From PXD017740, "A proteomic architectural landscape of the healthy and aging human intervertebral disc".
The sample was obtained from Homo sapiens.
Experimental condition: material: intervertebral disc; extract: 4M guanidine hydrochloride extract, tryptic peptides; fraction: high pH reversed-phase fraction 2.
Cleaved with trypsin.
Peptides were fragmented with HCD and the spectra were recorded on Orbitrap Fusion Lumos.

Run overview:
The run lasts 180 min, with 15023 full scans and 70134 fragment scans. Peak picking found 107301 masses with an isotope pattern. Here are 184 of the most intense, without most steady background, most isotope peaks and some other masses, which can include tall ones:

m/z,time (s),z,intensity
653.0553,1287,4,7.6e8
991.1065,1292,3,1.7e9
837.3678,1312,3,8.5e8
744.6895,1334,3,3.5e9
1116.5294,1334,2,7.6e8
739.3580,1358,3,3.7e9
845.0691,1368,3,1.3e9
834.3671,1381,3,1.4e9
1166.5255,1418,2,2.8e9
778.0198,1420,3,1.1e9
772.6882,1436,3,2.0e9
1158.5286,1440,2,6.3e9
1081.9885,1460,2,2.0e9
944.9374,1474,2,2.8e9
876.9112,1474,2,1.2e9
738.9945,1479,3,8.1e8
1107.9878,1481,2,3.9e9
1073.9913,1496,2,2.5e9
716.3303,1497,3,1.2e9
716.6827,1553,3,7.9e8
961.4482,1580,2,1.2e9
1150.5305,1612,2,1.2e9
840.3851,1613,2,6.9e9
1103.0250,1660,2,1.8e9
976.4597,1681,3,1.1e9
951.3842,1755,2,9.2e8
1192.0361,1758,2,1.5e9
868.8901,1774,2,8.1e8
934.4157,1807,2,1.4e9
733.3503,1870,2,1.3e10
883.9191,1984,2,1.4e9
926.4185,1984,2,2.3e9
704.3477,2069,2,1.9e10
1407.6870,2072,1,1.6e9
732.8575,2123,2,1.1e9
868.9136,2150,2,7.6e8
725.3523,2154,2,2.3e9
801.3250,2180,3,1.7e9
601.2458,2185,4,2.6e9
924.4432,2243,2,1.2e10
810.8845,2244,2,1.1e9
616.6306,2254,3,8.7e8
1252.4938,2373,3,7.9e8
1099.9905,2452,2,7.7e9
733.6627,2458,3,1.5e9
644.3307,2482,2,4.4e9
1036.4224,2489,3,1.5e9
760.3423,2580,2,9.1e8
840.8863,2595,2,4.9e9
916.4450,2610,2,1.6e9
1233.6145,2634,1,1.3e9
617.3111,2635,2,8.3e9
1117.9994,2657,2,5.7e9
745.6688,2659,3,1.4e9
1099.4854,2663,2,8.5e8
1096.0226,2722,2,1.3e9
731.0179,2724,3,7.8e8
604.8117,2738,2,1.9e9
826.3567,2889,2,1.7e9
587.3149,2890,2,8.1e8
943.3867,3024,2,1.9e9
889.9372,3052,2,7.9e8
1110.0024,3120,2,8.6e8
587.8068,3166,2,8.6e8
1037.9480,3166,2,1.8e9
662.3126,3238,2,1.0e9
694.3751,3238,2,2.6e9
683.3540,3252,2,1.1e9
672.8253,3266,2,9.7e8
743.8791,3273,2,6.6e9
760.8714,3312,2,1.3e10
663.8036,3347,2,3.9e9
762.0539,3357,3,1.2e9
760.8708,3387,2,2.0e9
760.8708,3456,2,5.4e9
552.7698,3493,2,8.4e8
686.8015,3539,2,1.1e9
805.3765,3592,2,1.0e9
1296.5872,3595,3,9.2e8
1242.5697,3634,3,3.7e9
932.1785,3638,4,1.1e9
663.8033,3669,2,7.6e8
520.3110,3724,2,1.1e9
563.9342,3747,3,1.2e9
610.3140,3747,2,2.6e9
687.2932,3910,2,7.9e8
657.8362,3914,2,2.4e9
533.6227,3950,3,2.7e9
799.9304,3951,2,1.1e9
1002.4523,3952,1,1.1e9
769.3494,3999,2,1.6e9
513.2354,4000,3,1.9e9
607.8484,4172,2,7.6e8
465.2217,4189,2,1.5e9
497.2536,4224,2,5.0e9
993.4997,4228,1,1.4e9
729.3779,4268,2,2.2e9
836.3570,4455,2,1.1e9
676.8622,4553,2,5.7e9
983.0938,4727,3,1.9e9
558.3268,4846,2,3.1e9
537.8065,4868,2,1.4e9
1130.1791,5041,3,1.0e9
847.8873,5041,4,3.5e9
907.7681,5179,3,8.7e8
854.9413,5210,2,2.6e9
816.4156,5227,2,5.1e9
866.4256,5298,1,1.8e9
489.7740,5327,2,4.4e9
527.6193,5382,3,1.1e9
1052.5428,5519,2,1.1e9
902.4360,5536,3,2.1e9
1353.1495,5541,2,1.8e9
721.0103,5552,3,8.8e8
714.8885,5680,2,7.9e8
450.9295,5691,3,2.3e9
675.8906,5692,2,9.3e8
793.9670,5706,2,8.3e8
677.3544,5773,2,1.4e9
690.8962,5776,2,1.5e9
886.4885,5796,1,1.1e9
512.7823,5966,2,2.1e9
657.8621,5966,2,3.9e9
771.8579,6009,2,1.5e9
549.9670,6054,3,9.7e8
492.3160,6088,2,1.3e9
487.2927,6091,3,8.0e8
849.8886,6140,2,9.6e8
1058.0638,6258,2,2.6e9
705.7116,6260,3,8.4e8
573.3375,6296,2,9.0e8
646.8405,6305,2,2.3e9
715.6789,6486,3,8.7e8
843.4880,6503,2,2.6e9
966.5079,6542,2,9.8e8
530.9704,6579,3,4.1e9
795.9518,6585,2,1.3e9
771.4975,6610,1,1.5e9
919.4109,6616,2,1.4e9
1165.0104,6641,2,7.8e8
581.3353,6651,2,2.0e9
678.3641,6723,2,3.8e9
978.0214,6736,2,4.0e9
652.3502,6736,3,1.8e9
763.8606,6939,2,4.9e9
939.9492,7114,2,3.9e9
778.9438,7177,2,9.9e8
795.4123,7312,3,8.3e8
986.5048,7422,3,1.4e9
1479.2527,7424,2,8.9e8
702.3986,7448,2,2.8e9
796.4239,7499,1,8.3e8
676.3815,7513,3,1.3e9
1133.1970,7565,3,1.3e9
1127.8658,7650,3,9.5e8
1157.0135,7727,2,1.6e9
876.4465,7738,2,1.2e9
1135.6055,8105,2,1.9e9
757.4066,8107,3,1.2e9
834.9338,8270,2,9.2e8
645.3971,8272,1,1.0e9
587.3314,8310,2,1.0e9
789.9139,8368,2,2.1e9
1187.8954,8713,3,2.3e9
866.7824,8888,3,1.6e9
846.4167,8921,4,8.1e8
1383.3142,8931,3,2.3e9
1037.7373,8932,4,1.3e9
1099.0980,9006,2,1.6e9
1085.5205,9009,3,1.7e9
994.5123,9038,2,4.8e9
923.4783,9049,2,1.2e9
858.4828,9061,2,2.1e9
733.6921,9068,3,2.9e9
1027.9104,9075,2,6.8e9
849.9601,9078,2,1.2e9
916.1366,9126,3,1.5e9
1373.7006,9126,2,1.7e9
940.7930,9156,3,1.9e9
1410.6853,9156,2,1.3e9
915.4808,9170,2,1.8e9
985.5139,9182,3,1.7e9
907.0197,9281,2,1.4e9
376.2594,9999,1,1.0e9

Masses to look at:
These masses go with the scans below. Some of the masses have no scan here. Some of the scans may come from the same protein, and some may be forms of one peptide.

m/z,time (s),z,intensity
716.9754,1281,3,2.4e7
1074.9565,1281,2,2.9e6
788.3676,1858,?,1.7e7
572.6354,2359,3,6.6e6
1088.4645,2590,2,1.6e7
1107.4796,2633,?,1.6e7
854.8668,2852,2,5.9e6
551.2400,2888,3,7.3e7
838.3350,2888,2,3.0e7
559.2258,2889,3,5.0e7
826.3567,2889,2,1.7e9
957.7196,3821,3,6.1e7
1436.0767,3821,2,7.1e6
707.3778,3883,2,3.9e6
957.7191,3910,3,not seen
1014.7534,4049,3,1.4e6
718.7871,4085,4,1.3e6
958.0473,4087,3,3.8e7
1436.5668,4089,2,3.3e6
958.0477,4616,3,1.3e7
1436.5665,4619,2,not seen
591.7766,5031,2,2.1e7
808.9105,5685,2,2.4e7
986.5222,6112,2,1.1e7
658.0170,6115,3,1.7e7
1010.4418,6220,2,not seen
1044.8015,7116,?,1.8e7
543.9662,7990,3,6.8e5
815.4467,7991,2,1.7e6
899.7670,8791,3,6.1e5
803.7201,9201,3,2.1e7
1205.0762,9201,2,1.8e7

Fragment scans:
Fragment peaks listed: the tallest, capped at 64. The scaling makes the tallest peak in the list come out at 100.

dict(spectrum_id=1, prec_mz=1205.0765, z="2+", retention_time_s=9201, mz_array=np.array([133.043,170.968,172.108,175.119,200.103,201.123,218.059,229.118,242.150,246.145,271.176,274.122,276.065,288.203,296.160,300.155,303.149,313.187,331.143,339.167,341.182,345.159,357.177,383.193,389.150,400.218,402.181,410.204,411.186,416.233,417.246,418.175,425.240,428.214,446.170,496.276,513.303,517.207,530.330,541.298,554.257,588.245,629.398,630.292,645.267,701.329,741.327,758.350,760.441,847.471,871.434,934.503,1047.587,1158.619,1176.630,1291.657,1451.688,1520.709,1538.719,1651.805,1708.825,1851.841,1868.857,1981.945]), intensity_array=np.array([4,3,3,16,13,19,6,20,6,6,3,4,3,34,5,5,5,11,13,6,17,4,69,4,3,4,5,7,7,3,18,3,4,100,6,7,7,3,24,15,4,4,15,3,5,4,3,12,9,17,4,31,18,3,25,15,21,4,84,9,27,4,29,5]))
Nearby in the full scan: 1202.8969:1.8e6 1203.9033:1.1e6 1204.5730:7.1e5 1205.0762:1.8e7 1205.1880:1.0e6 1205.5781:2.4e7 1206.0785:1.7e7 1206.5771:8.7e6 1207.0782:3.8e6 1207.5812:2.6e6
Peptide: DLQAIC[+57.0215]GISC[+57.0215]DELSSMVLELR
Match probability: 99%
From: Thrombospondin-1 (THBS1, P07996)
Peak annotations: 133.04 immonium C(cam), 172.11 internal QA-CO, 175.12 y_1, 200.10 internal QA, 201.12 a_2, 218.06 internal C[+57.0215]G, 229.12 b_2, 242.15 internal LQ, 271.18 y_2-NH3, 274.12 internal IC[+57.0215], 276.07 internal C[+57.0215]D, 288.20 y_2, 313.19 internal LQA, 331.14 internal IC[+57.0215]G, 339.17 b_3-H2O, 345.16 internal AIC[+57.0215], 357.18 b_3, 400.22 y_3-NH3, 402.18 internal AIC[+57.0215]G, 410.20 b_4-H2O, 411.19 b_4-NH3, 417.25 y_3, 418.18 internal C[+57.0215]GIS, 428.21 b_4, 513.30 y_4-NH3, 530.33 y_4, 541.30 b_5, 629.40 y_5, 701.33 b_6, 741.33 b_7-NH3, 758.35 b_7, 760.44 y_6, 847.47 y_7, 871.43 b_8, 934.50 y_8, 1047.59 y_9, 1158.62 y_10-H2O, 1176.63 y_10, 1291.66 y_11, 1451.69 y_12, 1520.71 y_13-H2O, 1538.72 y_13, 1651.81 y_14, 1708.83 y_15, 1851.84 y_16-NH3, 1868.86 y_16, 1981.95 y_17

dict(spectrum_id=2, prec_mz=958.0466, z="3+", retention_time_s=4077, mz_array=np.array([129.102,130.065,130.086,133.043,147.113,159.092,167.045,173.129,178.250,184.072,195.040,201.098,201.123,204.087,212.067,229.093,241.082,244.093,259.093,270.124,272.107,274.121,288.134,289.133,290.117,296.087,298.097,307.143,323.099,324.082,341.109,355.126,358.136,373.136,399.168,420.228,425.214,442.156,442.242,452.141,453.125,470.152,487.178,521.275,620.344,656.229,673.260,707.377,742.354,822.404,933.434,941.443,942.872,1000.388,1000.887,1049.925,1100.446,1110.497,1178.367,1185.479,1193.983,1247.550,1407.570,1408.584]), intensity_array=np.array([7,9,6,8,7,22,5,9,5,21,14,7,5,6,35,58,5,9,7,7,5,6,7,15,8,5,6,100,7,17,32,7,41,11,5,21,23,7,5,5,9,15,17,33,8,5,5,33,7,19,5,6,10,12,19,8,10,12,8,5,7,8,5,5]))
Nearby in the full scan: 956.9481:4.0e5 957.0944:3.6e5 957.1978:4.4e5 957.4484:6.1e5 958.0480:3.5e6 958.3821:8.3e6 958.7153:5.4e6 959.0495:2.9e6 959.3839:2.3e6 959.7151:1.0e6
Peptide: NNEEWTVDSC[+57.0215]TEC[+57.0215]HC[+57.0215]QN[+0.9840]SVTIC[+57.0215]K
Match probability: 99%
From: Thrombospondin-1 (THBS1, P07996)
Peak annotations: 129.10 y_1-H2O, 130.09 y_1-NH3, 133.04 immonium C(cam), 147.11 y_1, 159.09 immonium W, 173.13 internal TV-CO, 201.10 a_2, 201.12 internal TV, 212.07 b_2-NH3, 229.09 b_2, 241.08 internal EE-H2O, 244.09 internal NE, 259.09 internal EE, 270.12 internal WT-H2O, 274.12 internal IC[+57.0215], 288.13 internal WT, 289.13 y_2-H2O, 290.12 y_2-NH3, 298.10 internal C[+57.0215]H, 307.14 y_2, 341.11 b_3-NH3, 355.13 internal NEE-H2O, 358.14 b_3, 373.14 internal NEE, 420.23 y_3, 470.15 b_4-NH3, 487.18 b_4, 521.28 y_4, 620.34 y_5, 656.23 b_5-NH3, 673.26 b_5, 707.38 y_6, 822.40 y_7, 933.43 y_8-NH3, 942.87 y_15++, 1000.39 y_16++, 1000.89 y_16++ isotope, 1049.93 y_17++, 1100.45 y_18++, 1110.50 y_9, 1247.55 y_10

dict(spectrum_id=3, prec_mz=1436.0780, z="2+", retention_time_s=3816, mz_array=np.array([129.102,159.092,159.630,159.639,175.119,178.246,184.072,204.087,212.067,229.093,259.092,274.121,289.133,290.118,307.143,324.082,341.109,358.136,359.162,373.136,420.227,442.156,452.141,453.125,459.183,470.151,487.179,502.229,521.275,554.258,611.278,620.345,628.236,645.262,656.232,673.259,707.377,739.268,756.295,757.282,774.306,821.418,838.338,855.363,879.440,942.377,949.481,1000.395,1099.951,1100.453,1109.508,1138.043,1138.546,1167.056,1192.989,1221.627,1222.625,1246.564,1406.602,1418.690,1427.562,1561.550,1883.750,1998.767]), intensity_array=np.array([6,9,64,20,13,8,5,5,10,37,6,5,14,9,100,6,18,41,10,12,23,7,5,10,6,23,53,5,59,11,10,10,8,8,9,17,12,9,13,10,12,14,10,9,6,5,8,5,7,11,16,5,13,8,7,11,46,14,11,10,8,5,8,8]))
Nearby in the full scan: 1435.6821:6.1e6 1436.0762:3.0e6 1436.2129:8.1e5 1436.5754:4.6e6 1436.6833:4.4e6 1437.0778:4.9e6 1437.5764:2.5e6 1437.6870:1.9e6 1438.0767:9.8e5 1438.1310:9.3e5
Against scan 2, the neutral mass is about 0.98 Da lighter. The peaks in common include that scan's b_3, b_4, b_5, y_2, y_3, y_4, y_5 and y_6. Shifted by that mass, divided by the ion's charge: that scan's y_7 to 821.42, y_9 to 1109.51, y_10 to 1246.56, y_15++ to 942.38, y_18++ to 1099.95.
Peptide: NNEEWTVDSC[+57.0215]TEC[+57.0215]HC[+57.0215]QNSVTIC[+57.0215]K
Match probability: 99%
From: Thrombospondin-1 (THBS1, P07996)
Peak annotations: 129.10 y_1-H2O, 159.09 immonium W, 212.07 b_2-NH3, 229.09 b_2, 259.09 internal EE, 274.12 internal IC[+57.0215], 289.13 y_2-H2O, 290.12 y_2-NH3, 307.14 y_2, 341.11 b_3-NH3, 358.14 b_3, 373.14 internal NEE, 420.23 y_3, 459.18 a_4, 470.15 b_4-NH3, 487.18 b_4, 502.23 internal WTVD, 521.28 y_4, 620.35 y_5, 645.26 a_5, 656.23 b_5-NH3, 673.26 b_5, 707.38 y_6, 756.30 b_6-H2O, 757.28 b_6-NH3, 774.31 b_6, 821.42 y_7, 855.36 b_7-H2O, 942.38 y_15++, 949.48 y_8, 1099.95 y_18++, 1100.45 y_18++ isotope, 1109.51 y_9, 1192.99 y_19++, 1246.56 y_10, 1406.60 y_11, 1427.56 precursor-NH3++, 1883.75 y_15, 1998.77 y_16

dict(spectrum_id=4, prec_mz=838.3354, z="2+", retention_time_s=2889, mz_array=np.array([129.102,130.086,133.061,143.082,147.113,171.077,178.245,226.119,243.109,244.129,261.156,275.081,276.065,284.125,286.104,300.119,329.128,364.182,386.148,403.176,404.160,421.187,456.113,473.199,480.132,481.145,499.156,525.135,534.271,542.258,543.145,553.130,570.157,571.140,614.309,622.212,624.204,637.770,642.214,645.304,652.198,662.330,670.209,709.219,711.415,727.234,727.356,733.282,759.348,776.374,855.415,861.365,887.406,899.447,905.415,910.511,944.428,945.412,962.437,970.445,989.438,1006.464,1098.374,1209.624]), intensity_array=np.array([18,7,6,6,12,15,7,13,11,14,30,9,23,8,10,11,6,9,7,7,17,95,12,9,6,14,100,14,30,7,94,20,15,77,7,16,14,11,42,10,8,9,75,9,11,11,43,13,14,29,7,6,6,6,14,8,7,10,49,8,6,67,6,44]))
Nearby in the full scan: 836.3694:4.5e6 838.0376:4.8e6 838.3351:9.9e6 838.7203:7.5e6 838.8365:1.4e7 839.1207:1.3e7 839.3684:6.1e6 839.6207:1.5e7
Peptide: DC[+57.0215]VGDVTENQIC[+57.0215]NK plus an aluminium ion in place of three protons (+23.958 Da), site not determined
Match probability: 90%
From: Thrombospondin-1 (THBS1, P07996)
Peak annotations: 129.10 y_1-H2O, 130.09 y_1-NH3, 147.11 y_1, 243.11 internal NQ, 244.13 y_2-NH3, 261.16 y_2, 275.08 internal C[+57.0215]N, 276.07 b_2, 403.18 y_3-H2O, 404.16 y_3-NH3, 421.19 y_3, 456.11 internal C[+57.0215]VGD[+23.9581], 473.20 internal TENQ, 534.27 y_4, 543.15 a_5, 553.13 b_5-H2O, 571.14 b_5, 642.21 a_6, 645.30 y_5-NH3, 652.20 b_6-H2O, 662.33 y_5, 670.21 b_6, 759.35 y_6-NH3, 776.37 y_6, 887.41 y_7-H2O, 905.42 y_7, 989.44 y_8-NH3, 1006.46 y_8

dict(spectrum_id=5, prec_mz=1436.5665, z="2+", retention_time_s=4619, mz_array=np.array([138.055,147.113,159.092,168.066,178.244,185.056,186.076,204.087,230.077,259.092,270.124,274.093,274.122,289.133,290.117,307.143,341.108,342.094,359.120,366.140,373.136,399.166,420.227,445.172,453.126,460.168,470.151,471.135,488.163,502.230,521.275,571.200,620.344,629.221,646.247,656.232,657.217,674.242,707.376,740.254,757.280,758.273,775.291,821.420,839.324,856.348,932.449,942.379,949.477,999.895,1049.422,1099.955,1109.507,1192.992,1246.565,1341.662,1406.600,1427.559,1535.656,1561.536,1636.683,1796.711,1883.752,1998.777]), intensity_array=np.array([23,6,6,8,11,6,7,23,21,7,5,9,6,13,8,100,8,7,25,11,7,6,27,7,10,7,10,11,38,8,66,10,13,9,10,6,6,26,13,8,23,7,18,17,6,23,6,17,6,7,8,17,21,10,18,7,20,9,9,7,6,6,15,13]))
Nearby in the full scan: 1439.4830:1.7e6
The same neutral mass as scan 2, at another charge, but 9 min later. A modification may sit on another residue here, which would move the fragments between the two sites. The peaks in common include that scan's y_1, y_2, y_3, y_4, y_5 and y_6.
Peptide: N[+0.9840]NEEWTVDSC[+57.0215]TEC[+57.0215]HC[+57.0215]QNSVTIC[+57.0215]K
Match probability: 55%
Not ruled out: NN[+0.9840]EEWTVDSC[+57.0215]TEC[+57.0215]HC[+57.0215]QNSVTIC[+57.0215]K, probability 45%
The peaks do not settle the modification site.
From: Thrombospondin-1 (THBS1, P07996)
Peak annotations, taking the likeliest candidate: 147.11 y_1, 159.09 immonium W, 230.08 b_2, 259.09 internal EE, 274.12 internal IC[+57.0215], 289.13 y_2-H2O, 290.12 y_2-NH3, 307.14 y_2, 341.11 b_3-H2O, 342.09 b_3-NH3, 359.12 b_3, 373.14 internal NEE, 420.23 y_3, 445.17 internal EEW, 460.17 a_4, 470.15 b_4-H2O, 471.14 b_4-NH3, 488.16 b_4, 502.23 internal WTVD, 521.28 y_4, 620.34 y_5, 646.25 a_5, 656.23 b_5-H2O, 657.22 b_5-NH3, 674.24 b_5, 707.38 y_6, 757.28 b_6-H2O, 775.29 b_6, 821.42 y_7, 856.35 b_7-H2O, 932.45 y_8-NH3, 942.38 y_15++, 949.48 y_8, 999.90 y_16++, 1049.42 y_17++, 1099.96 y_18++, 1109.51 y_9, 1192.99 y_19++, 1246.57 y_10, 1406.60 y_11, 1427.56 precursor-H2O++, 1636.68 y_13, 1796.71 y_14, 1883.75 y_15, 1998.78 y_16

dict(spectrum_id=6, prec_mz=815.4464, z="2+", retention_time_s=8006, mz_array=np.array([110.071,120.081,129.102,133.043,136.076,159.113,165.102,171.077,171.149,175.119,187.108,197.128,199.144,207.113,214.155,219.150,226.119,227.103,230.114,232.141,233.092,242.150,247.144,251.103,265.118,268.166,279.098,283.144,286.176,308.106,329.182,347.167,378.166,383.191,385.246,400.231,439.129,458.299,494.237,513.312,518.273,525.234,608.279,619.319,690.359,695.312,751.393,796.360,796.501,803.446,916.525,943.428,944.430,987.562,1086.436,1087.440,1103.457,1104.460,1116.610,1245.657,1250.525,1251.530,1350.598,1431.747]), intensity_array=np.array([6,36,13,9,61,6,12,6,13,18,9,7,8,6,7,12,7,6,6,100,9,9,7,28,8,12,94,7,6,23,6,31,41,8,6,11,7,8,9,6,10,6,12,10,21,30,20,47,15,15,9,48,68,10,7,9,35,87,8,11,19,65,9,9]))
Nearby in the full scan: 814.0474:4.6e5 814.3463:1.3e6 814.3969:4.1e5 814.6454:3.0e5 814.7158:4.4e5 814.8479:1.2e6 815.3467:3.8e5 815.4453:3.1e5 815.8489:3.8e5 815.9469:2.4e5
Peptide: VVSVEEALLATGQWK
Match probability: 90%
From: Thrombospondin-1 (THBS1, P07996)
Peak annotations: 129.10 y_1-H2O, 171.15 a_2, 199.14 b_2, 268.17 b_3-H2O, 286.18 b_3, 385.25 b_4, 518.27 y_4, 619.32 y_5, 690.36 y_6, 803.45 y_7, 916.53 y_8, 987.56 y_9, 1116.61 y_10, 1245.66 y_11, 1431.75 y_13

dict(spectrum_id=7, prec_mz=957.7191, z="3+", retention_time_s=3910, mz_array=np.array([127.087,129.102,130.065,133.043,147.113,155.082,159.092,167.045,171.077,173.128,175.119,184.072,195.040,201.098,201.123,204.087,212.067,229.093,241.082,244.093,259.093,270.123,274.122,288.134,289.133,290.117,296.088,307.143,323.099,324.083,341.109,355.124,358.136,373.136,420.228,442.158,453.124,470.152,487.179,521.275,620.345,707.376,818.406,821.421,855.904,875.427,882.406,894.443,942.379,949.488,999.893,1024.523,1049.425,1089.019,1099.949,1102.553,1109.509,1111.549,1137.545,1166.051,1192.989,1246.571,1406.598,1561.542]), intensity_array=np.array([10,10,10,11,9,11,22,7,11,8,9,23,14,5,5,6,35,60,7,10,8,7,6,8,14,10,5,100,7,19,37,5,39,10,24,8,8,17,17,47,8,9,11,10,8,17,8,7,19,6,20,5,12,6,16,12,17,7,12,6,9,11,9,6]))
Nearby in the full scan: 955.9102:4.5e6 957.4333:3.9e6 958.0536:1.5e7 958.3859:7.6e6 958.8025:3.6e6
The same neutral mass as scan 3, at another charge, but 2 min later. Shared peaks include scan 3's y_6, y_7, y_9, y_10, y_11, y_15++, y_18++ and y_19++.
Peptide: NNEEWTVDSC[+57.0215]TEC[+57.0215]HC[+57.0215]QNSVTIC[+57.0215]K
Match probability: 99%
From: Thrombospondin-1 (THBS1, P07996)
Peak annotations: 129.10 y_1-H2O, 133.04 immonium C(cam), 147.11 y_1, 159.09 immonium W, 173.13 internal TV-CO, 201.10 a_2, 201.12 internal TV, 212.07 b_2-NH3, 229.09 b_2, 241.08 internal EE-H2O, 244.09 internal NE, 259.09 internal EE, 270.12 internal WT-H2O, 274.12 internal IC[+57.0215], 288.13 internal WT, 289.13 y_2-H2O, 290.12 y_2-NH3, 307.14 y_2, 341.11 b_3-NH3, 355.12 internal NEE-H2O, 358.14 b_3, 373.14 internal NEE, 420.23 y_3, 470.15 b_4-NH3, 487.18 b_4, 521.28 y_4, 620.35 y_5, 707.38 y_6, 821.42 y_7, 942.38 y_15++, 999.89 y_16++, 1049.43 y_17++, 1099.95 y_18++, 1109.51 y_9, 1192.99 y_19++, 1246.57 y_10, 1406.60 y_11

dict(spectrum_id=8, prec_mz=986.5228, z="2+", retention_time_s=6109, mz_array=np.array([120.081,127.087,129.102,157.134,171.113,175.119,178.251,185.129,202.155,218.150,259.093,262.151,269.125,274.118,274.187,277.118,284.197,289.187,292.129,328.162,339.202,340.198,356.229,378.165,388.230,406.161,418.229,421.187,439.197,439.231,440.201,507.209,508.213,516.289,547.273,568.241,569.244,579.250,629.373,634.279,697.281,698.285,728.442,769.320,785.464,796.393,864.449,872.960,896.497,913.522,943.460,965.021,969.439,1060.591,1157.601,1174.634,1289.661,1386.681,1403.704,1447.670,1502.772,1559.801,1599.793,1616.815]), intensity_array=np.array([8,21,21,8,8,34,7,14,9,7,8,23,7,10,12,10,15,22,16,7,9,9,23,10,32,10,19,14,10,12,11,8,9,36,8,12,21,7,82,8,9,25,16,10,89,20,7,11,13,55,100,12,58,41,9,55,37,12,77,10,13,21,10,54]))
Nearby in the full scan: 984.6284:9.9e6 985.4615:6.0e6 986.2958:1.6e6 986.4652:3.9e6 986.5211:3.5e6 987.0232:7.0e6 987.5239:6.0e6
Peptide: IAK[+43.0058]GGVNDNFQGVLQNVR
Match probability: 90%
From: Thrombospondin-1 (THBS1, P07996)
Peak annotations: 120.08 immonium F, 157.13 a_2, 175.12 y_1, 185.13 b_2, 274.19 y_2, 328.16 internal GGVN, 339.20 b_3-NH3, 356.23 b_3, 388.23 y_3, 516.29 y_4, 629.37 y_5, 728.44 y_6, 785.46 y_7, 896.50 y_8-NH3, 913.52 y_8, 1060.59 y_9, 1157.60 y_10-NH3, 1174.63 y_10, 1289.66 y_11, 1386.68 y_12-NH3, 1403.70 y_12, 1502.77 y_13, 1559.80 y_14, 1599.79 y_15-NH3, 1616.82 y_15

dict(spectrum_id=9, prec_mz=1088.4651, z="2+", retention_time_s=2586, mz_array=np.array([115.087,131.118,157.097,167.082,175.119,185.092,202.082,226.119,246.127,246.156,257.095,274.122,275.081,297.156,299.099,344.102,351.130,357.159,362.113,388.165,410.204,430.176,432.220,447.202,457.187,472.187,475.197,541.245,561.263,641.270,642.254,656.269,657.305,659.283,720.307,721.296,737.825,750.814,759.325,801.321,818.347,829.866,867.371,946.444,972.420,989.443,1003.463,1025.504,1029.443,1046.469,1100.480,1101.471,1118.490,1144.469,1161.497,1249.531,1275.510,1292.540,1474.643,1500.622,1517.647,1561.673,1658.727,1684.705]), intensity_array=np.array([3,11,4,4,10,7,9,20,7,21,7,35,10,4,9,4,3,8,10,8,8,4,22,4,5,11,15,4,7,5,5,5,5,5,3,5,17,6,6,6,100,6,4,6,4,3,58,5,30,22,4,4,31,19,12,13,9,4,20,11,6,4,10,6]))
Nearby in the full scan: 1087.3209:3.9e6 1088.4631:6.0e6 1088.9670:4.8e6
Peptide: unassigned

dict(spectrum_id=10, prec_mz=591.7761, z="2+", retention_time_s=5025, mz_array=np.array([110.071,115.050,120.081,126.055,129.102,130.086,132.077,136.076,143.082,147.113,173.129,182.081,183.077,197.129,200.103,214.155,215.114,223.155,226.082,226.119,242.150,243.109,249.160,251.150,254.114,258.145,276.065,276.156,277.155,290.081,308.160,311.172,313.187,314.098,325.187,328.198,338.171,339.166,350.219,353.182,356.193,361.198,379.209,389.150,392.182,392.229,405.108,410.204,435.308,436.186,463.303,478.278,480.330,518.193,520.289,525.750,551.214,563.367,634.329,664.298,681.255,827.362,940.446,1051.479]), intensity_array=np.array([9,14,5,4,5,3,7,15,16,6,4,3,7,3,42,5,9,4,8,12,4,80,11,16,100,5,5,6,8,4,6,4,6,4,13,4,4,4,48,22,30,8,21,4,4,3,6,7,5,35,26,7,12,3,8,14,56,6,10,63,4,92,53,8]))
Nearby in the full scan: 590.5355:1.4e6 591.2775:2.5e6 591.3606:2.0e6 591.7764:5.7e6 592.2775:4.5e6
Peptide: [+43.0058]-AQLYIDC[+57.0215]EK
Match probability: 85%
Not ruled out: anything else, probability 15%
From: Thrombospondin-1 (THBS1, P07996)
Peak annotations: 115.05 b_1, 129.10 y_1-H2O, 130.09 y_1-NH3, 136.08 immonium Y, 147.11 y_1, 214.16 internal QL-CO, 215.11 a_2, 226.08 b_2-NH3, 242.15 internal QL, 243.11 b_2, 249.16 internal LY-CO, 258.15 y_2-H2O, 276.07 internal DC[+57.0215], 276.16 y_2, 277.16 internal LY, 290.08 internal C[+57.0215]E, 328.20 a_3, 339.17 b_3-NH3, 356.19 b_3, 389.15 internal IDC[+57.0215], 392.18 internal YID, 405.11 internal DC[+57.0215]E, 436.19 y_3, 518.19 internal IDC[+57.0215]E, 525.75 y_8-H2O++, 551.21 y_4, 664.30 y_5, 827.36 y_6, 940.45 y_7, 1051.48 y_8-NH3

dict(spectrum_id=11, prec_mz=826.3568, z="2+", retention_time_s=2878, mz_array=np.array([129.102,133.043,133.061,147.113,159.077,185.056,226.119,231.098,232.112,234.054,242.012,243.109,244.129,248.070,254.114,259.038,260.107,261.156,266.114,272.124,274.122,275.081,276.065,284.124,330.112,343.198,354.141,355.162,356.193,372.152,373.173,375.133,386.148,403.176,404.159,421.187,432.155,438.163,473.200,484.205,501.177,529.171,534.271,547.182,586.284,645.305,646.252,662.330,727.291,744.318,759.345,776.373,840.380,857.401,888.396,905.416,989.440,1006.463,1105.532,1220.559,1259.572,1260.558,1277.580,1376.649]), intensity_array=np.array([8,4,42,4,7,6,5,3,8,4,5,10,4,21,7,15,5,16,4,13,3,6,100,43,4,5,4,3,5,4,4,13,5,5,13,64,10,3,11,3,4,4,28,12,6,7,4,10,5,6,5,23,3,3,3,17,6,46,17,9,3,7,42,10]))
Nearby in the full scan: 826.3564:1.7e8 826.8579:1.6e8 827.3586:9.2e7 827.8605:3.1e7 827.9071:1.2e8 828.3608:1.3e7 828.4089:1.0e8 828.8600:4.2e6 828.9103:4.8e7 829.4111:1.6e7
Against scan 4, this peptide measures about 23.96 Da lighter. Recurring here: scan 4's y_1, y_2, y_3, y_4, y_5, y_6, y_7 and y_8. Moved by the same mass: that scan's b_5 to 547.18, b_6 to 646.25.
Peptide: DC[+57.0215]VGDVTENQIC[+57.0215]NK
Match probability: 99%
From: Thrombospondin-1 (THBS1, P07996)
Peak annotations: 129.10 y_1-H2O, 133.04 immonium C(cam), 147.11 y_1, 231.10 internal TE, 232.11 internal C[+57.0215]V-CO, 243.11 internal NQ, 244.13 y_2-NH3, 248.07 a_2, 260.11 internal C[+57.0215]V, 261.16 y_2, 272.12 internal VGD, 274.12 internal IC[+57.0215], 275.08 internal C[+57.0215]N, 276.07 b_2, 354.14 internal ENQ-H2O, 356.19 internal NQI, 372.15 internal ENQ, 373.17 internal GDVT, 375.13 b_3, 403.18 y_3-H2O, 404.16 y_3-NH3, 421.19 y_3, 432.16 b_4, 473.20 internal TENQ, 529.17 b_5-H2O, 534.27 y_4, 547.18 b_5, 645.31 y_5-NH3, 646.25 b_6, 662.33 y_5, 759.35 y_6-NH3, 776.37 y_6, 888.40 y_7-NH3, 905.42 y_7, 989.44 y_8-NH3, 1006.46 y_8, 1105.53 y_9, 1220.56 y_10, 1259.57 y_11-H2O, 1260.56 y_11-NH3, 1277.58 y_11, 1376.65 y_12

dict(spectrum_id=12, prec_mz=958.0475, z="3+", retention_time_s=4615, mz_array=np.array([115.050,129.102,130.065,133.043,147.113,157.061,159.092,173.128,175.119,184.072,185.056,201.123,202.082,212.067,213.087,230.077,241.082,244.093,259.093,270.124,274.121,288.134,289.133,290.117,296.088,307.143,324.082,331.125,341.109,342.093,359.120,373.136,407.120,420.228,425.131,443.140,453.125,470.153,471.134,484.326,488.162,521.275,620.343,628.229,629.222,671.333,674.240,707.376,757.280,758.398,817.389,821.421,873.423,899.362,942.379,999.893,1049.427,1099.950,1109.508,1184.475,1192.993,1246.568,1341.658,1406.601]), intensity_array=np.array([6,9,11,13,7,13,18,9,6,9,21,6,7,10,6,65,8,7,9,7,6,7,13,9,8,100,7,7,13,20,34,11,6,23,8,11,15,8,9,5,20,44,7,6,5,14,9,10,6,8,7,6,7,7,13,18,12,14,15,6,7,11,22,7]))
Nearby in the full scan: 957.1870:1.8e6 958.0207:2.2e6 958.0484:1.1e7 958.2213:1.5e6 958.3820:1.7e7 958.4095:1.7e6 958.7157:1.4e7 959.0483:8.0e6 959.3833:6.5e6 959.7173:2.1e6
The same precursor as scan 2, but 9 min later. A modification may sit on another residue here, which would move the fragments between the two sites. Shared peaks include scan 2's y_1, y_2, y_3, y_4, y_5 and y_6.
Peptide: NN[+0.9840]EEWTVDSC[+57.0215]TEC[+57.0215]HC[+57.0215]QNSVTIC[+57.0215]K
Match probability: 60%
Not ruled out: N[+0.9840]NEEWTVDSC[+57.0215]TEC[+57.0215]HC[+57.0215]QNSVTIC[+57.0215]K, probability 40%
The peaks do not settle the modification site.
From: Thrombospondin-1 (THBS1, P07996)
Peak annotations, taking the likeliest candidate: 129.10 y_1-H2O, 133.04 immonium C(cam), 147.11 y_1, 159.09 immonium W, 173.13 internal TV-CO, 201.12 internal TV, 202.08 a_2, 212.07 b_2-H2O, 230.08 b_2, 241.08 internal EE-H2O, 259.09 internal EE, 270.12 internal WT-H2O, 274.12 internal IC[+57.0215], 288.13 internal WT, 289.13 y_2-H2O, 290.12 y_2-NH3, 307.14 y_2, 331.13 a_3, 341.11 b_3-H2O, 342.09 b_3-NH3, 359.12 b_3, 420.23 y_3, 470.15 b_4-H2O, 471.13 b_4-NH3, 488.16 b_4, 521.28 y_4, 620.34 y_5, 674.24 b_5, 707.38 y_6, 757.28 b_6-H2O, 821.42 y_7, 942.38 y_15++, 999.89 y_16++, 1049.43 y_17++, 1099.95 y_18++, 1109.51 y_9, 1184.48 y_19-NH3++, 1192.99 y_19++, 1246.57 y_10, 1406.60 y_11

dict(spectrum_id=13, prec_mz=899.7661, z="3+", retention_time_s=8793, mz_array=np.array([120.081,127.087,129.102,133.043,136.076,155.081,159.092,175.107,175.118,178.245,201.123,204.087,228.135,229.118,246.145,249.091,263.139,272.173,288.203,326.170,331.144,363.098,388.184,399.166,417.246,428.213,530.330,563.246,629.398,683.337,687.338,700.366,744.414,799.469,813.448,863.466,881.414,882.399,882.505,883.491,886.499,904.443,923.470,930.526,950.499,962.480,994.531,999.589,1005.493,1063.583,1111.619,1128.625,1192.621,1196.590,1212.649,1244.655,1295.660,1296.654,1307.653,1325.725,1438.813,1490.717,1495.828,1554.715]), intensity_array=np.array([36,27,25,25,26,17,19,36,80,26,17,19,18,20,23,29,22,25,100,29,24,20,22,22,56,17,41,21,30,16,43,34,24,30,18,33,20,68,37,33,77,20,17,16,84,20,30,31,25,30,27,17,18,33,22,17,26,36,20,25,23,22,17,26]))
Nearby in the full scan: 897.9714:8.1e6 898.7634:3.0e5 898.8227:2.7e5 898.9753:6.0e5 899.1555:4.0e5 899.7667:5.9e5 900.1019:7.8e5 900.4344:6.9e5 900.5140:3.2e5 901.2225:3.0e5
Relative to scan 1, this peptide measures about 288.14 Da heavier. Recurring here: that scan's y_1, y_2, y_3, y_4 and y_5.
Peptide: TK[+43.0058]DLQAIC[+57.0215]GISC[+57.0215]DELSSM[+15.9949]VLELR
Match probability: 75%
Not ruled out: [+43.0058]-TKDLQAIC[+57.0215]GISC[+57.0215]DELSSM[+15.9949]VLELR, probability 15%
The peaks do not settle the modification site.
From: Thrombospondin-1 (THBS1, P07996)
Peak annotations, taking the likeliest candidate: 133.04 immonium C(cam), 175.12 y_1, 288.20 y_2, 331.14 internal IC[+57.0215]G, 363.10 internal SC[+57.0215]D, 388.18 b_3, 417.25 y_3, 428.21 internal DLQA, 530.33 y_4, 629.40 y_5, 683.34 b_6-NH3, 700.37 b_6, 799.47 y_7-CH4SO, 813.45 b_7, 863.47 y_7, 886.50 y_8-CH4SO, 950.50 y_8, 999.59 y_9-CH4SO, 1063.58 y_9, 1128.63 y_10-CH4SO, 1192.62 y_10, 1307.65 y_11, 1490.72 y_13-CH4SO, 1554.72 y_13

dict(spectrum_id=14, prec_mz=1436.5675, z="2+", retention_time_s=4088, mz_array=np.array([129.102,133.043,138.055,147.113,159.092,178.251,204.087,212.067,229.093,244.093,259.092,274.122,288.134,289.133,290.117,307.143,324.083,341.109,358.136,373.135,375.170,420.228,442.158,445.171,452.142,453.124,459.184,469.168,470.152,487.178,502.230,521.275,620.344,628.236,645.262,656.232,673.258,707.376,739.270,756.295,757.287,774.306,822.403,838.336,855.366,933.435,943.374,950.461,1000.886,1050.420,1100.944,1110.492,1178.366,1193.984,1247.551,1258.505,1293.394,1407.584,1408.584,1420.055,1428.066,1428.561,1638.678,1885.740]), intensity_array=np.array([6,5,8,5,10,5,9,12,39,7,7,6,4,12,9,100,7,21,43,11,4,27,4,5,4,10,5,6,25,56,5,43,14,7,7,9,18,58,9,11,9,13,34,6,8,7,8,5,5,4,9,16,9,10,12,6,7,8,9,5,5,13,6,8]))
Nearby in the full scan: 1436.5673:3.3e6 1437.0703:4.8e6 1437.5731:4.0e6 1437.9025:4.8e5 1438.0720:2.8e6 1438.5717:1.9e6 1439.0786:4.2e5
The same neutral mass as scan 2, at another charge and at about the same time. Shared peaks include that scan's y_2, y_3, y_4, y_5, y_6, y_7, y_9 and y_10.
Peptide: NNEEWTVDSC[+57.0215]TEC[+57.0215]HC[+57.0215]QN[+0.9840]SVTIC[+57.0215]K
Match probability: 99%
From: Thrombospondin-1 (THBS1, P07996)
Peak annotations: 129.10 y_1-H2O, 133.04 immonium C(cam), 147.11 y_1, 159.09 immonium W, 212.07 b_2-NH3, 229.09 b_2, 244.09 internal NE, 259.09 internal EE, 274.12 internal IC[+57.0215], 288.13 internal WT, 289.13 y_2-H2O, 290.12 y_2-NH3, 307.14 y_2, 341.11 b_3-NH3, 358.14 b_3, 373.14 internal NEE, 375.17 internal TIC[+57.0215], 420.23 y_3, 445.17 internal EEW, 459.18 a_4, 469.17 b_4-H2O, 470.15 b_4-NH3, 487.18 b_4, 502.23 internal WTVD, 521.28 y_4, 620.34 y_5, 645.26 a_5, 656.23 b_5-NH3, 673.26 b_5, 707.38 y_6, 756.30 b_6-H2O, 774.31 b_6, 822.40 y_7, 855.37 b_7-H2O, 933.44 y_8-NH3, 950.46 y_8, 1110.49 y_9, 1247.55 y_10, 1407.58 y_11, 1408.58 y_11 isotope, 1428.07 precursor-NH3++, 1428.56 precursor-NH3++ isotope

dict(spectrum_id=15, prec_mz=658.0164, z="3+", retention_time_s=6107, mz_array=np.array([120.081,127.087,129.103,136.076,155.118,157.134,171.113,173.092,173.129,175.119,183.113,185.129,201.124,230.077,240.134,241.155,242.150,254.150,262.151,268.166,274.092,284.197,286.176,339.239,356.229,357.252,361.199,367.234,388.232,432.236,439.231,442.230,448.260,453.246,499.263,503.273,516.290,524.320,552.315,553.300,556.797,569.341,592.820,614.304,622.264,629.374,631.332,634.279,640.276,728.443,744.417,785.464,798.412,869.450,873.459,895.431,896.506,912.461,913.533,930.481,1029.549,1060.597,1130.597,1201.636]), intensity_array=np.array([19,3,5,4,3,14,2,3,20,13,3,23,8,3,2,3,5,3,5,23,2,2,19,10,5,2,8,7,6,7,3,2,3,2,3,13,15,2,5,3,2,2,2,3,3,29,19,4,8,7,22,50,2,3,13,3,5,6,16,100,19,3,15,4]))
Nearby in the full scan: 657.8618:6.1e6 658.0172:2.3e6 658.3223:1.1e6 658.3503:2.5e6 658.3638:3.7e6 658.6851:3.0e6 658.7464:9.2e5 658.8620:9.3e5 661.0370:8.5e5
Same neutral mass as scan 8, at another charge and at about the same time. Recurring here: scan 8's b_3, y_1, y_3, y_4, y_5, y_6, y_7 and y_9.
Peptide: IAK[+43.0058]GGVNDNFQGVLQNVR
Match probability: 90%
From: Thrombospondin-1 (THBS1, P07996)
Peak annotations: 120.08 immonium F, 157.13 a_2, 175.12 y_1, 185.13 b_2, 356.23 b_3, 388.23 y_3, 453.25 b_5-NH3, 499.26 y_4-NH3, 516.29 y_4, 552.32 b_6-NH3, 569.34 b_6, 629.37 y_5, 728.44 y_6, 785.46 y_7, 798.41 b_8, 895.43 b_9-NH3, 912.46 b_9, 1060.60 y_9

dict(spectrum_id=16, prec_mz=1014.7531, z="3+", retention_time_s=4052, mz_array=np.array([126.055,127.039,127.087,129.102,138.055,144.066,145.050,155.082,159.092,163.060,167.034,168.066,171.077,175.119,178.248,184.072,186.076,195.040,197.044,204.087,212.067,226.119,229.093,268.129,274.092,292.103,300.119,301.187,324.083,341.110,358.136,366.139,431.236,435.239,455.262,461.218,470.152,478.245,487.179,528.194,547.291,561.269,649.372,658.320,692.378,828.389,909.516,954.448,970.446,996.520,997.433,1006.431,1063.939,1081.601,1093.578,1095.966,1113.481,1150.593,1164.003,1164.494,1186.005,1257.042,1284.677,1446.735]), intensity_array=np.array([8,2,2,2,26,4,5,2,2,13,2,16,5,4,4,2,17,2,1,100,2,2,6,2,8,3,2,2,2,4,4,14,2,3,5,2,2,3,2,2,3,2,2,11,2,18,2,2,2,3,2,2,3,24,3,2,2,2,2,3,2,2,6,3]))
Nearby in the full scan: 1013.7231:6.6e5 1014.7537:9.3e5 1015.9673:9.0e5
Peptide: no peptide assigned

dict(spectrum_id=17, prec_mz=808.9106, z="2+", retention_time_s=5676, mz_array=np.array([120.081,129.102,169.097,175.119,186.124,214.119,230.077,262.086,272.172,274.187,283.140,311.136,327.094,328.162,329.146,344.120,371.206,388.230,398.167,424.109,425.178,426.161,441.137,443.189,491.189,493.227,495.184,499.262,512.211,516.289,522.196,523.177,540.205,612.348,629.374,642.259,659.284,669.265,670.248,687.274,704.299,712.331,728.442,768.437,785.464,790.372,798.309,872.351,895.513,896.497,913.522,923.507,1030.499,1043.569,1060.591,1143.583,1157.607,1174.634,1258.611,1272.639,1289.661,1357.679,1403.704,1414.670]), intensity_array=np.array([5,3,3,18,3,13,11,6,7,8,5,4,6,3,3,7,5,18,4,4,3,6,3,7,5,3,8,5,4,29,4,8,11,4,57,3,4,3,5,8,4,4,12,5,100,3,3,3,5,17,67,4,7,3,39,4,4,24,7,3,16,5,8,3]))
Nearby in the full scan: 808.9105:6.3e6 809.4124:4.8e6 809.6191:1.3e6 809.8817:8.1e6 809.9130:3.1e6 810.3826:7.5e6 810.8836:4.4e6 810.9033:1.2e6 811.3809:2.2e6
Relative to scan 15, the neutral mass is about 355.22 Da lighter. The peaks in common include scan 15's y_1, y_3, y_4, y_5, y_6, y_7 and y_9. Moved by the same mass: scan 15's b_6 to 214.12 (b_3 here), b_8 to 443.19 (b_5 here).
Peptide: GGVNDNFQGVLQNVR
Match probability: 99%
From: Thrombospondin-1 (THBS1, P07996)
Peak annotations: 120.08 immonium F, 175.12 y_1, 186.12 a_3, 214.12 b_3, 230.08 internal ND, 274.19 y_2, 311.14 b_4-NH3, 328.16 b_4, 329.15 internal VND, 344.12 internal NDN, 371.21 y_3-NH3, 388.23 y_3, 425.18 b_5-H2O, 426.16 b_5-NH3, 443.19 b_5, 491.19 internal NDNF, 499.26 y_4-NH3, 516.29 y_4, 540.21 b_6-NH3, 612.35 y_5-NH3, 629.37 y_5, 687.27 b_7-NH3, 704.30 b_7, 728.44 y_6, 768.44 y_7-NH3, 785.46 y_7, 872.35 b_9-NH3, 896.50 y_8-NH3, 913.52 y_8, 1043.57 y_9-NH3, 1060.59 y_9, 1157.61 y_10-NH3, 1174.63 y_10, 1272.64 y_11-NH3, 1289.66 y_11, 1403.70 y_12
Probable second peptide in the scan: TC[+57.0215]VDINEC[+57.0215]LLEPR/2 at m/z 809.88, with 262.09 b_2, 272.17 y_2, 1030.50 y_8, 1143.58 y_9, 1258.61 y_10, 1357.68 y_11

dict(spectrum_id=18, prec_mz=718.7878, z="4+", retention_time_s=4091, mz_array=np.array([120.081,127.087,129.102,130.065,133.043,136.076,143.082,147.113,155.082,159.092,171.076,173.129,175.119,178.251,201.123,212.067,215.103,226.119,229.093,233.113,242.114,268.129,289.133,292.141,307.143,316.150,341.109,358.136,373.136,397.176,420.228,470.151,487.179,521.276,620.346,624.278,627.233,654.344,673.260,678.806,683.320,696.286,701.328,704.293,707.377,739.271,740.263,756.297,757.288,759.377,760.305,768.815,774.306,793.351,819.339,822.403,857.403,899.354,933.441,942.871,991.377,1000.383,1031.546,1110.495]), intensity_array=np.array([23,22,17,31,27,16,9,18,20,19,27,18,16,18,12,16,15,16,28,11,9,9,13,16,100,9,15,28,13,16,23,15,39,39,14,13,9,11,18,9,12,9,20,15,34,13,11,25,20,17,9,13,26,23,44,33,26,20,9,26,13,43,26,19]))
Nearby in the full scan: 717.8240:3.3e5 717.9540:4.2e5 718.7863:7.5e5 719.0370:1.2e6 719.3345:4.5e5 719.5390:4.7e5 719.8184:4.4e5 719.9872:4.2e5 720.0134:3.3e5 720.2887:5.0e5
Same neutral mass as scan 14, in a different charge state and at about the same time. Shared peaks include scan 14's y_1, y_2, y_3, y_4, y_5, y_6, y_7 and y_9.
Peptide: NNEEWTVDSC[+57.0215]TEC[+57.0215]HC[+57.0215]QN[+0.9840]SVTIC[+57.0215]K
Match probability: 98%
From: Thrombospondin-1 (THBS1, P07996)
Peak annotations: 129.10 y_1-H2O, 133.04 immonium C(cam), 147.11 y_1, 159.09 immonium W, 173.13 internal TV-CO, 201.12 internal TV, 212.07 b_2-NH3, 215.10 internal VD, 229.09 b_2, 289.13 y_2-H2O, 307.14 y_2, 316.15 internal TVD, 341.11 b_3-NH3, 358.14 b_3, 373.14 internal NEE, 420.23 y_3, 470.15 b_4-NH3, 487.18 b_4, 521.28 y_4, 620.35 y_5, 624.28 y_10++, 673.26 b_5, 704.29 y_11++, 707.38 y_6, 756.30 b_6-H2O, 760.31 y_12-NH3++, 768.82 y_12++, 774.31 b_6, 819.34 y_13++, 822.40 y_7, 899.35 y_14++, 933.44 y_8-NH3, 942.87 y_15++, 991.38 y_16-H2O++, 1000.38 y_16++, 1110.50 y_9

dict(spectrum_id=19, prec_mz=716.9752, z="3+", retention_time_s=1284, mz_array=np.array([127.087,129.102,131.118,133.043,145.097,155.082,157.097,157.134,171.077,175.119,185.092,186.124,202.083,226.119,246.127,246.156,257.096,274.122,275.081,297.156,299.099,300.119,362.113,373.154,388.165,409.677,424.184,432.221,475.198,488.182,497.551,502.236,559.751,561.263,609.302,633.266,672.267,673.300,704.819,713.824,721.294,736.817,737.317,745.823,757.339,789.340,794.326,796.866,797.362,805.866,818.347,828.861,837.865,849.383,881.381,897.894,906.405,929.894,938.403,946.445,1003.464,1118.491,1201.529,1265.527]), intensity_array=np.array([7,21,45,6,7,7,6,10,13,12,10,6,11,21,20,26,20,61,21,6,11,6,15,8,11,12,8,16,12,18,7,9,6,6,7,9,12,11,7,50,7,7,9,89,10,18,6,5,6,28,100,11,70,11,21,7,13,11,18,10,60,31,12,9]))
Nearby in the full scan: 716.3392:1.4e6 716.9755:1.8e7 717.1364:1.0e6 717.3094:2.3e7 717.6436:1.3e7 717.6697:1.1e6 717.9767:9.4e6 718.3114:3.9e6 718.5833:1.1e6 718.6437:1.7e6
Peptide: LC[+57.0215]NSPSPQM[+15.9949]N[+0.9840]GKPC[+57.0215]EGEAR
Match probability: 99%
From: Thrombospondin-1 (THBS1, P07996)
Peak annotations: 133.04 immonium C(cam), 157.10 internal SP-CO, 175.12 y_1, 185.09 internal SP, 186.12 internal GK, 202.08 internal NS, 226.12 internal PQ, 246.13 a_2, 246.16 y_2, 274.12 b_2, 275.08 internal C[+57.0215]N, 362.11 internal C[+57.0215]NS, 373.15 internal PQM[+15.9949], 388.17 b_3, 409.68 y_7++, 432.22 y_4, 475.20 b_4, 488.18 internal PQM[+15.9949]N[+0.9840], 502.24 y_9++, 559.75 y_10++, 561.26 y_5, 633.27 y_11++, 672.27 internal PSPQM[+15.9949]N[+0.9840], 673.30 internal PQM[+15.9949]N[+0.9840]GK, 713.82 y_13-CH4SO++, 721.29 y_6, 736.82 y_13-H2O++, 737.32 y_13-NH3++, 745.82 y_13++, 757.34 y_14-CH4SO++, 789.34 y_14++, 805.87 y_15-CH4SO++, 818.35 y_7, 828.86 y_15-H2O++, 837.87 y_15++, 849.38 y_16-CH4SO++, 881.38 y_16++, 906.41 y_17-CH4SO++, 929.89 y_17-NH3++, 938.40 y_17++, 946.45 y_8, 1003.46 y_9, 1118.49 y_10, 1201.53 y_11-CH4SO, 1265.53 y_11

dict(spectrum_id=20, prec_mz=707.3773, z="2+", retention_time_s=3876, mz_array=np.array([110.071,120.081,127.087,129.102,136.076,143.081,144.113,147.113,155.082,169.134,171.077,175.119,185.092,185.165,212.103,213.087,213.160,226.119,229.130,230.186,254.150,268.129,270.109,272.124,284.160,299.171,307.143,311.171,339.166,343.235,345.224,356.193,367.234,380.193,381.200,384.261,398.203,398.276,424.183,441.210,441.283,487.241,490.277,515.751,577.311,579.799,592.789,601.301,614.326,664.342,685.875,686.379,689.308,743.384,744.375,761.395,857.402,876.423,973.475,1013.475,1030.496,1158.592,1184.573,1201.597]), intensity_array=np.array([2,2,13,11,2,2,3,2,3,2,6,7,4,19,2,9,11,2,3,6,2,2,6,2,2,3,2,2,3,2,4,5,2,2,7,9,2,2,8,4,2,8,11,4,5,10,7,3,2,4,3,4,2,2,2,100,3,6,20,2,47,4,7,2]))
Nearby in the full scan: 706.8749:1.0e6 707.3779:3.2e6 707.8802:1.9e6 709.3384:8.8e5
Peptide: LVK[+43.0058]GPDPSSPAFR
Match probability: 90%
From: Thrombospondin-1 (THBS1, P07996)
Peak annotations: 120.08 immonium F, 127.09 internal GP-CO, 155.08 internal GP, 175.12 y_1, 185.09 internal PS, 185.17 a_2, 213.09 internal PD, 213.16 b_2, 229.13 internal K[+43.0058]G, 270.11 internal GPD, 272.12 internal PSS, 367.23 b_3-NH3, 381.20 y_7++, 384.26 b_3, 441.21 internal K[+43.0058]GPD, 441.28 b_4, 487.24 y_9++, 490.28 y_4, 515.75 y_10++, 577.31 y_5, 592.79 y_11-NH3++, 601.30 y_11++, 664.34 y_6, 743.38 y_7-H2O, 744.38 y_7-NH3, 761.40 y_7, 876.42 y_8, 973.48 y_9, 1013.48 y_10-NH3, 1030.50 y_10, 1184.57 y_11-NH3, 1201.60 y_11

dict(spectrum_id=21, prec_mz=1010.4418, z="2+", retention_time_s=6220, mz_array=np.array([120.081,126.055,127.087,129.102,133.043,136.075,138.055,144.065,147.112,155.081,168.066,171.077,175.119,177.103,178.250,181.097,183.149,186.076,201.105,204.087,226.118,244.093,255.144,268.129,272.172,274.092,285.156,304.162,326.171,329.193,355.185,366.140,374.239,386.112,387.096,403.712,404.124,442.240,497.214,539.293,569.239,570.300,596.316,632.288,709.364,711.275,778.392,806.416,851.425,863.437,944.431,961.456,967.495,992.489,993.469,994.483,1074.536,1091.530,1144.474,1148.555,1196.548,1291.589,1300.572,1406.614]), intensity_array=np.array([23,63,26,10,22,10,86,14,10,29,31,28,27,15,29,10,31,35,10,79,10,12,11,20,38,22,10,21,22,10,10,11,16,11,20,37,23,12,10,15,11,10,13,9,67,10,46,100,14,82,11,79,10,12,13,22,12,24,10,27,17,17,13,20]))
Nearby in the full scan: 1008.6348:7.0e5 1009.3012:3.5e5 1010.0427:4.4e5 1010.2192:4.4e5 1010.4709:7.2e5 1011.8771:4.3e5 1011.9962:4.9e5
Peptide: QDC[+57.0215]PIDGC[+57.0215]LS[-18.0106]NPC[+57.0215]FAGVK
Match probability: 90%
From: Thrombospondin-1 (THBS1, P07996)
Peak annotations: 120.08 immonium F, 129.10 y_1-H2O, 133.04 immonium C(cam), 147.11 y_1, 244.09 b_2, 374.24 y_4, 386.11 b_3-H2O, 387.10 b_3-NH3, 404.12 b_3, 711.28 b_6-H2O, 778.39 y_7, 944.43 y_9-NH3, 961.46 y_9, 1074.54 y_10, 1291.59 y_12, 1406.61 y_13

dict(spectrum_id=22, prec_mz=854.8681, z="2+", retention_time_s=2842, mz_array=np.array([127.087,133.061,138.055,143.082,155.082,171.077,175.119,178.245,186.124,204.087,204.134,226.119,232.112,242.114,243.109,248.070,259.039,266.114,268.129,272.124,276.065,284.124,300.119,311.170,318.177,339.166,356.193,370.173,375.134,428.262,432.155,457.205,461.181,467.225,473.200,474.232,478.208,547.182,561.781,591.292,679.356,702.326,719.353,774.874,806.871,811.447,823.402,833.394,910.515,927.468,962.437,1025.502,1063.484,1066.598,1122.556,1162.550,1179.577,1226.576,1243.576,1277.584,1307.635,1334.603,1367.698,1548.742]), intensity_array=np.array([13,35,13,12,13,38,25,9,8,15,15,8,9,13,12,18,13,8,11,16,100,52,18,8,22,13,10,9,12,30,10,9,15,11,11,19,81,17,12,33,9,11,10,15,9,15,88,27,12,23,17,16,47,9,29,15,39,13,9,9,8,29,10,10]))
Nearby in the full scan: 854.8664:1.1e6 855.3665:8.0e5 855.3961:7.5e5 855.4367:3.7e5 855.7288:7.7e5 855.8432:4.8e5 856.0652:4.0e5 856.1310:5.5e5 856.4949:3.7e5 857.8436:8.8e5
Peptide: no peptide assigned

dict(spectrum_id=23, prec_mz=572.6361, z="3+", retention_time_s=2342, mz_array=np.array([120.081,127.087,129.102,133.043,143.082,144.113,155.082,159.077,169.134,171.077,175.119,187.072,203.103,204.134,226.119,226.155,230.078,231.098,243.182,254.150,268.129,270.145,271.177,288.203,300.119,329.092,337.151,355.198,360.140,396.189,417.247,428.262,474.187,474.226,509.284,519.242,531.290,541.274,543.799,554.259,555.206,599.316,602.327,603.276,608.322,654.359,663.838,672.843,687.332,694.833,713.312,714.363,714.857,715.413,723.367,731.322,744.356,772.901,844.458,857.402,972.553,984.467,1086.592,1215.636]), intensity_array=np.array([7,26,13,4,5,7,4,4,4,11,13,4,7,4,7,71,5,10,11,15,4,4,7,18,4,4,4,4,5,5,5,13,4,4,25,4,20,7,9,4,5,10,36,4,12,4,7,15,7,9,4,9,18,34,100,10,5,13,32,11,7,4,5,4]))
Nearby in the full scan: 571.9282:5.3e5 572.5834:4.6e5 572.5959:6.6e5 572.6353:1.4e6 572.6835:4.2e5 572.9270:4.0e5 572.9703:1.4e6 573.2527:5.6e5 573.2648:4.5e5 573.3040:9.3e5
Peptide: [+43.0058]-KVTEENKELANELR
Match probability: 75%
Not ruled out: K[+43.0058]VTEENKELANELR, probability 10%
The peaks do not settle the modification site.
From: Thrombospondin-1 (THBS1, P07996)
Peak annotations, taking the likeliest candidate: 127.09 b_2-H2O++, 144.11 a_1, 175.12 y_1, 203.10 internal TE-CO, 231.10 internal TE, 243.18 a_2, 254.15 b_2-NH3, 271.18 b_2, 288.20 y_2, 355.20 b_3-NH3, 360.14 internal TEE, 417.25 y_3, 474.19 internal TEEN, 531.29 y_4, 543.80 y_9++, 599.32 y_10-H2O++, 602.33 y_5, 608.32 y_10++, 663.84 y_11-H2O++, 672.84 y_11++, 714.36 y_12-H2O++, 714.86 b_12++, 715.41 y_6, 723.37 y_12++, 744.36 b_6, 772.90 y_13++, 844.46 y_7, 972.55 y_8, 984.47 b_8-NH3, 1086.59 y_9, 1215.64 y_10

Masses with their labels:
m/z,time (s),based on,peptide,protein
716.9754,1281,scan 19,LC[+57.0215]NSPSPQM[+15.9949]N[+0.9840]GKPC[+57.0215]EGEAR,THBS1
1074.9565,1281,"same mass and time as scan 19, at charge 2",LC[+57.0215]NSPSPQM[+15.9949]N[+0.9840]GKPC[+57.0215]EGEAR,THBS1
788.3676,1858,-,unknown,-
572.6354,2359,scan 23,[+43.0058]-KVTEENKELANELR (site uncertain),THBS1
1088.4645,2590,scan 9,unknown,-
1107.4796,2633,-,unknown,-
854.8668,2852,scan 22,unknown,-
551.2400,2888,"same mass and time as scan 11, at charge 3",DC[+57.0215]VGDVTENQIC[+57.0215]NK,THBS1
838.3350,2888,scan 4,"DC[+57.0215]VGDVTENQIC[+57.0215]NK, carrying an aluminium ion in place of three protons (+23.958 Da) at an undetermined site",THBS1
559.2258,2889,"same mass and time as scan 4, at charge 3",DC[+57.0215]VGDVTENQIC[+57.0215]NK with an aluminium ion in place of three protons (+23.958 Da); the site is not settled,THBS1
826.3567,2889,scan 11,DC[+57.0215]VGDVTENQIC[+57.0215]NK,THBS1
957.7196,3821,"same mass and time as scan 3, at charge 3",NNEEWTVDSC[+57.0215]TEC[+57.0215]HC[+57.0215]QNSVTIC[+57.0215]K,THBS1
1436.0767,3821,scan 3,NNEEWTVDSC[+57.0215]TEC[+57.0215]HC[+57.0215]QNSVTIC[+57.0215]K,THBS1
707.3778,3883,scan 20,LVK[+43.0058]GPDPSSPAFR,THBS1
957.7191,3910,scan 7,NNEEWTVDSC[+57.0215]TEC[+57.0215]HC[+57.0215]QNSVTIC[+57.0215]K,THBS1
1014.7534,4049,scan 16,unknown,-
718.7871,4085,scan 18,NNEEWTVDSC[+57.0215]TEC[+57.0215]HC[+57.0215]QN[+0.9840]SVTIC[+57.0215]K,THBS1
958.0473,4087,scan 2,NNEEWTVDSC[+57.0215]TEC[+57.0215]HC[+57.0215]QN[+0.9840]SVTIC[+57.0215]K,THBS1
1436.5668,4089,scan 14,NNEEWTVDSC[+57.0215]TEC[+57.0215]HC[+57.0215]QN[+0.9840]SVTIC[+57.0215]K,THBS1
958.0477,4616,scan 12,NN[+0.9840]EEWTVDSC[+57.0215]TEC[+57.0215]HC[+57.0215]QNSVTIC[+57.0215]K (site uncertain),THBS1
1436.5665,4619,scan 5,N[+0.9840]NEEWTVDSC[+57.0215]TEC[+57.0215]HC[+57.0215]QNSVTIC[+57.0215]K (site uncertain),THBS1
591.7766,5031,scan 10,[+43.0058]-AQLYIDC[+57.0215]EK,THBS1
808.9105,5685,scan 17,GGVNDNFQGVLQNVR,THBS1
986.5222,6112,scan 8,IAK[+43.0058]GGVNDNFQGVLQNVR,THBS1
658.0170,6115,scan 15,IAK[+43.0058]GGVNDNFQGVLQNVR,THBS1
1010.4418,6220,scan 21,QDC[+57.0215]PIDGC[+57.0215]LS[-18.0106]NPC[+57.0215]FAGVK,THBS1
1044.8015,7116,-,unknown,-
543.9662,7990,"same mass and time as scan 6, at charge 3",VVSVEEALLATGQWK,THBS1
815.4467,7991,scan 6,VVSVEEALLATGQWK,THBS1
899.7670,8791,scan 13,TK[+43.0058]DLQAIC[+57.0215]GISC[+57.0215]DELSSM[+15.9949]VLELR (site uncertain),THBS1
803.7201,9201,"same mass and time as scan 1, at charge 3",DLQAIC[+57.0215]GISC[+57.0215]DELSSMVLELR,THBS1
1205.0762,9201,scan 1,DLQAIC[+57.0215]GISC[+57.0215]DELSSMVLELR,THBS1

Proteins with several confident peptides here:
- Scans 1, 2, 3, 4, 5, 6, 7, 8, 10, 11, 12, 13, 14, 15, 17, 18, 19, 20, 21 and 23: 12 peptides of Thrombospondin-1 (THBS1, P07996). These scans cover residues 48-60, 140-154, 165-173, 199-216, 263-285, 300-313, 327-349, 461-479 and 530-561 of its 1170 residues.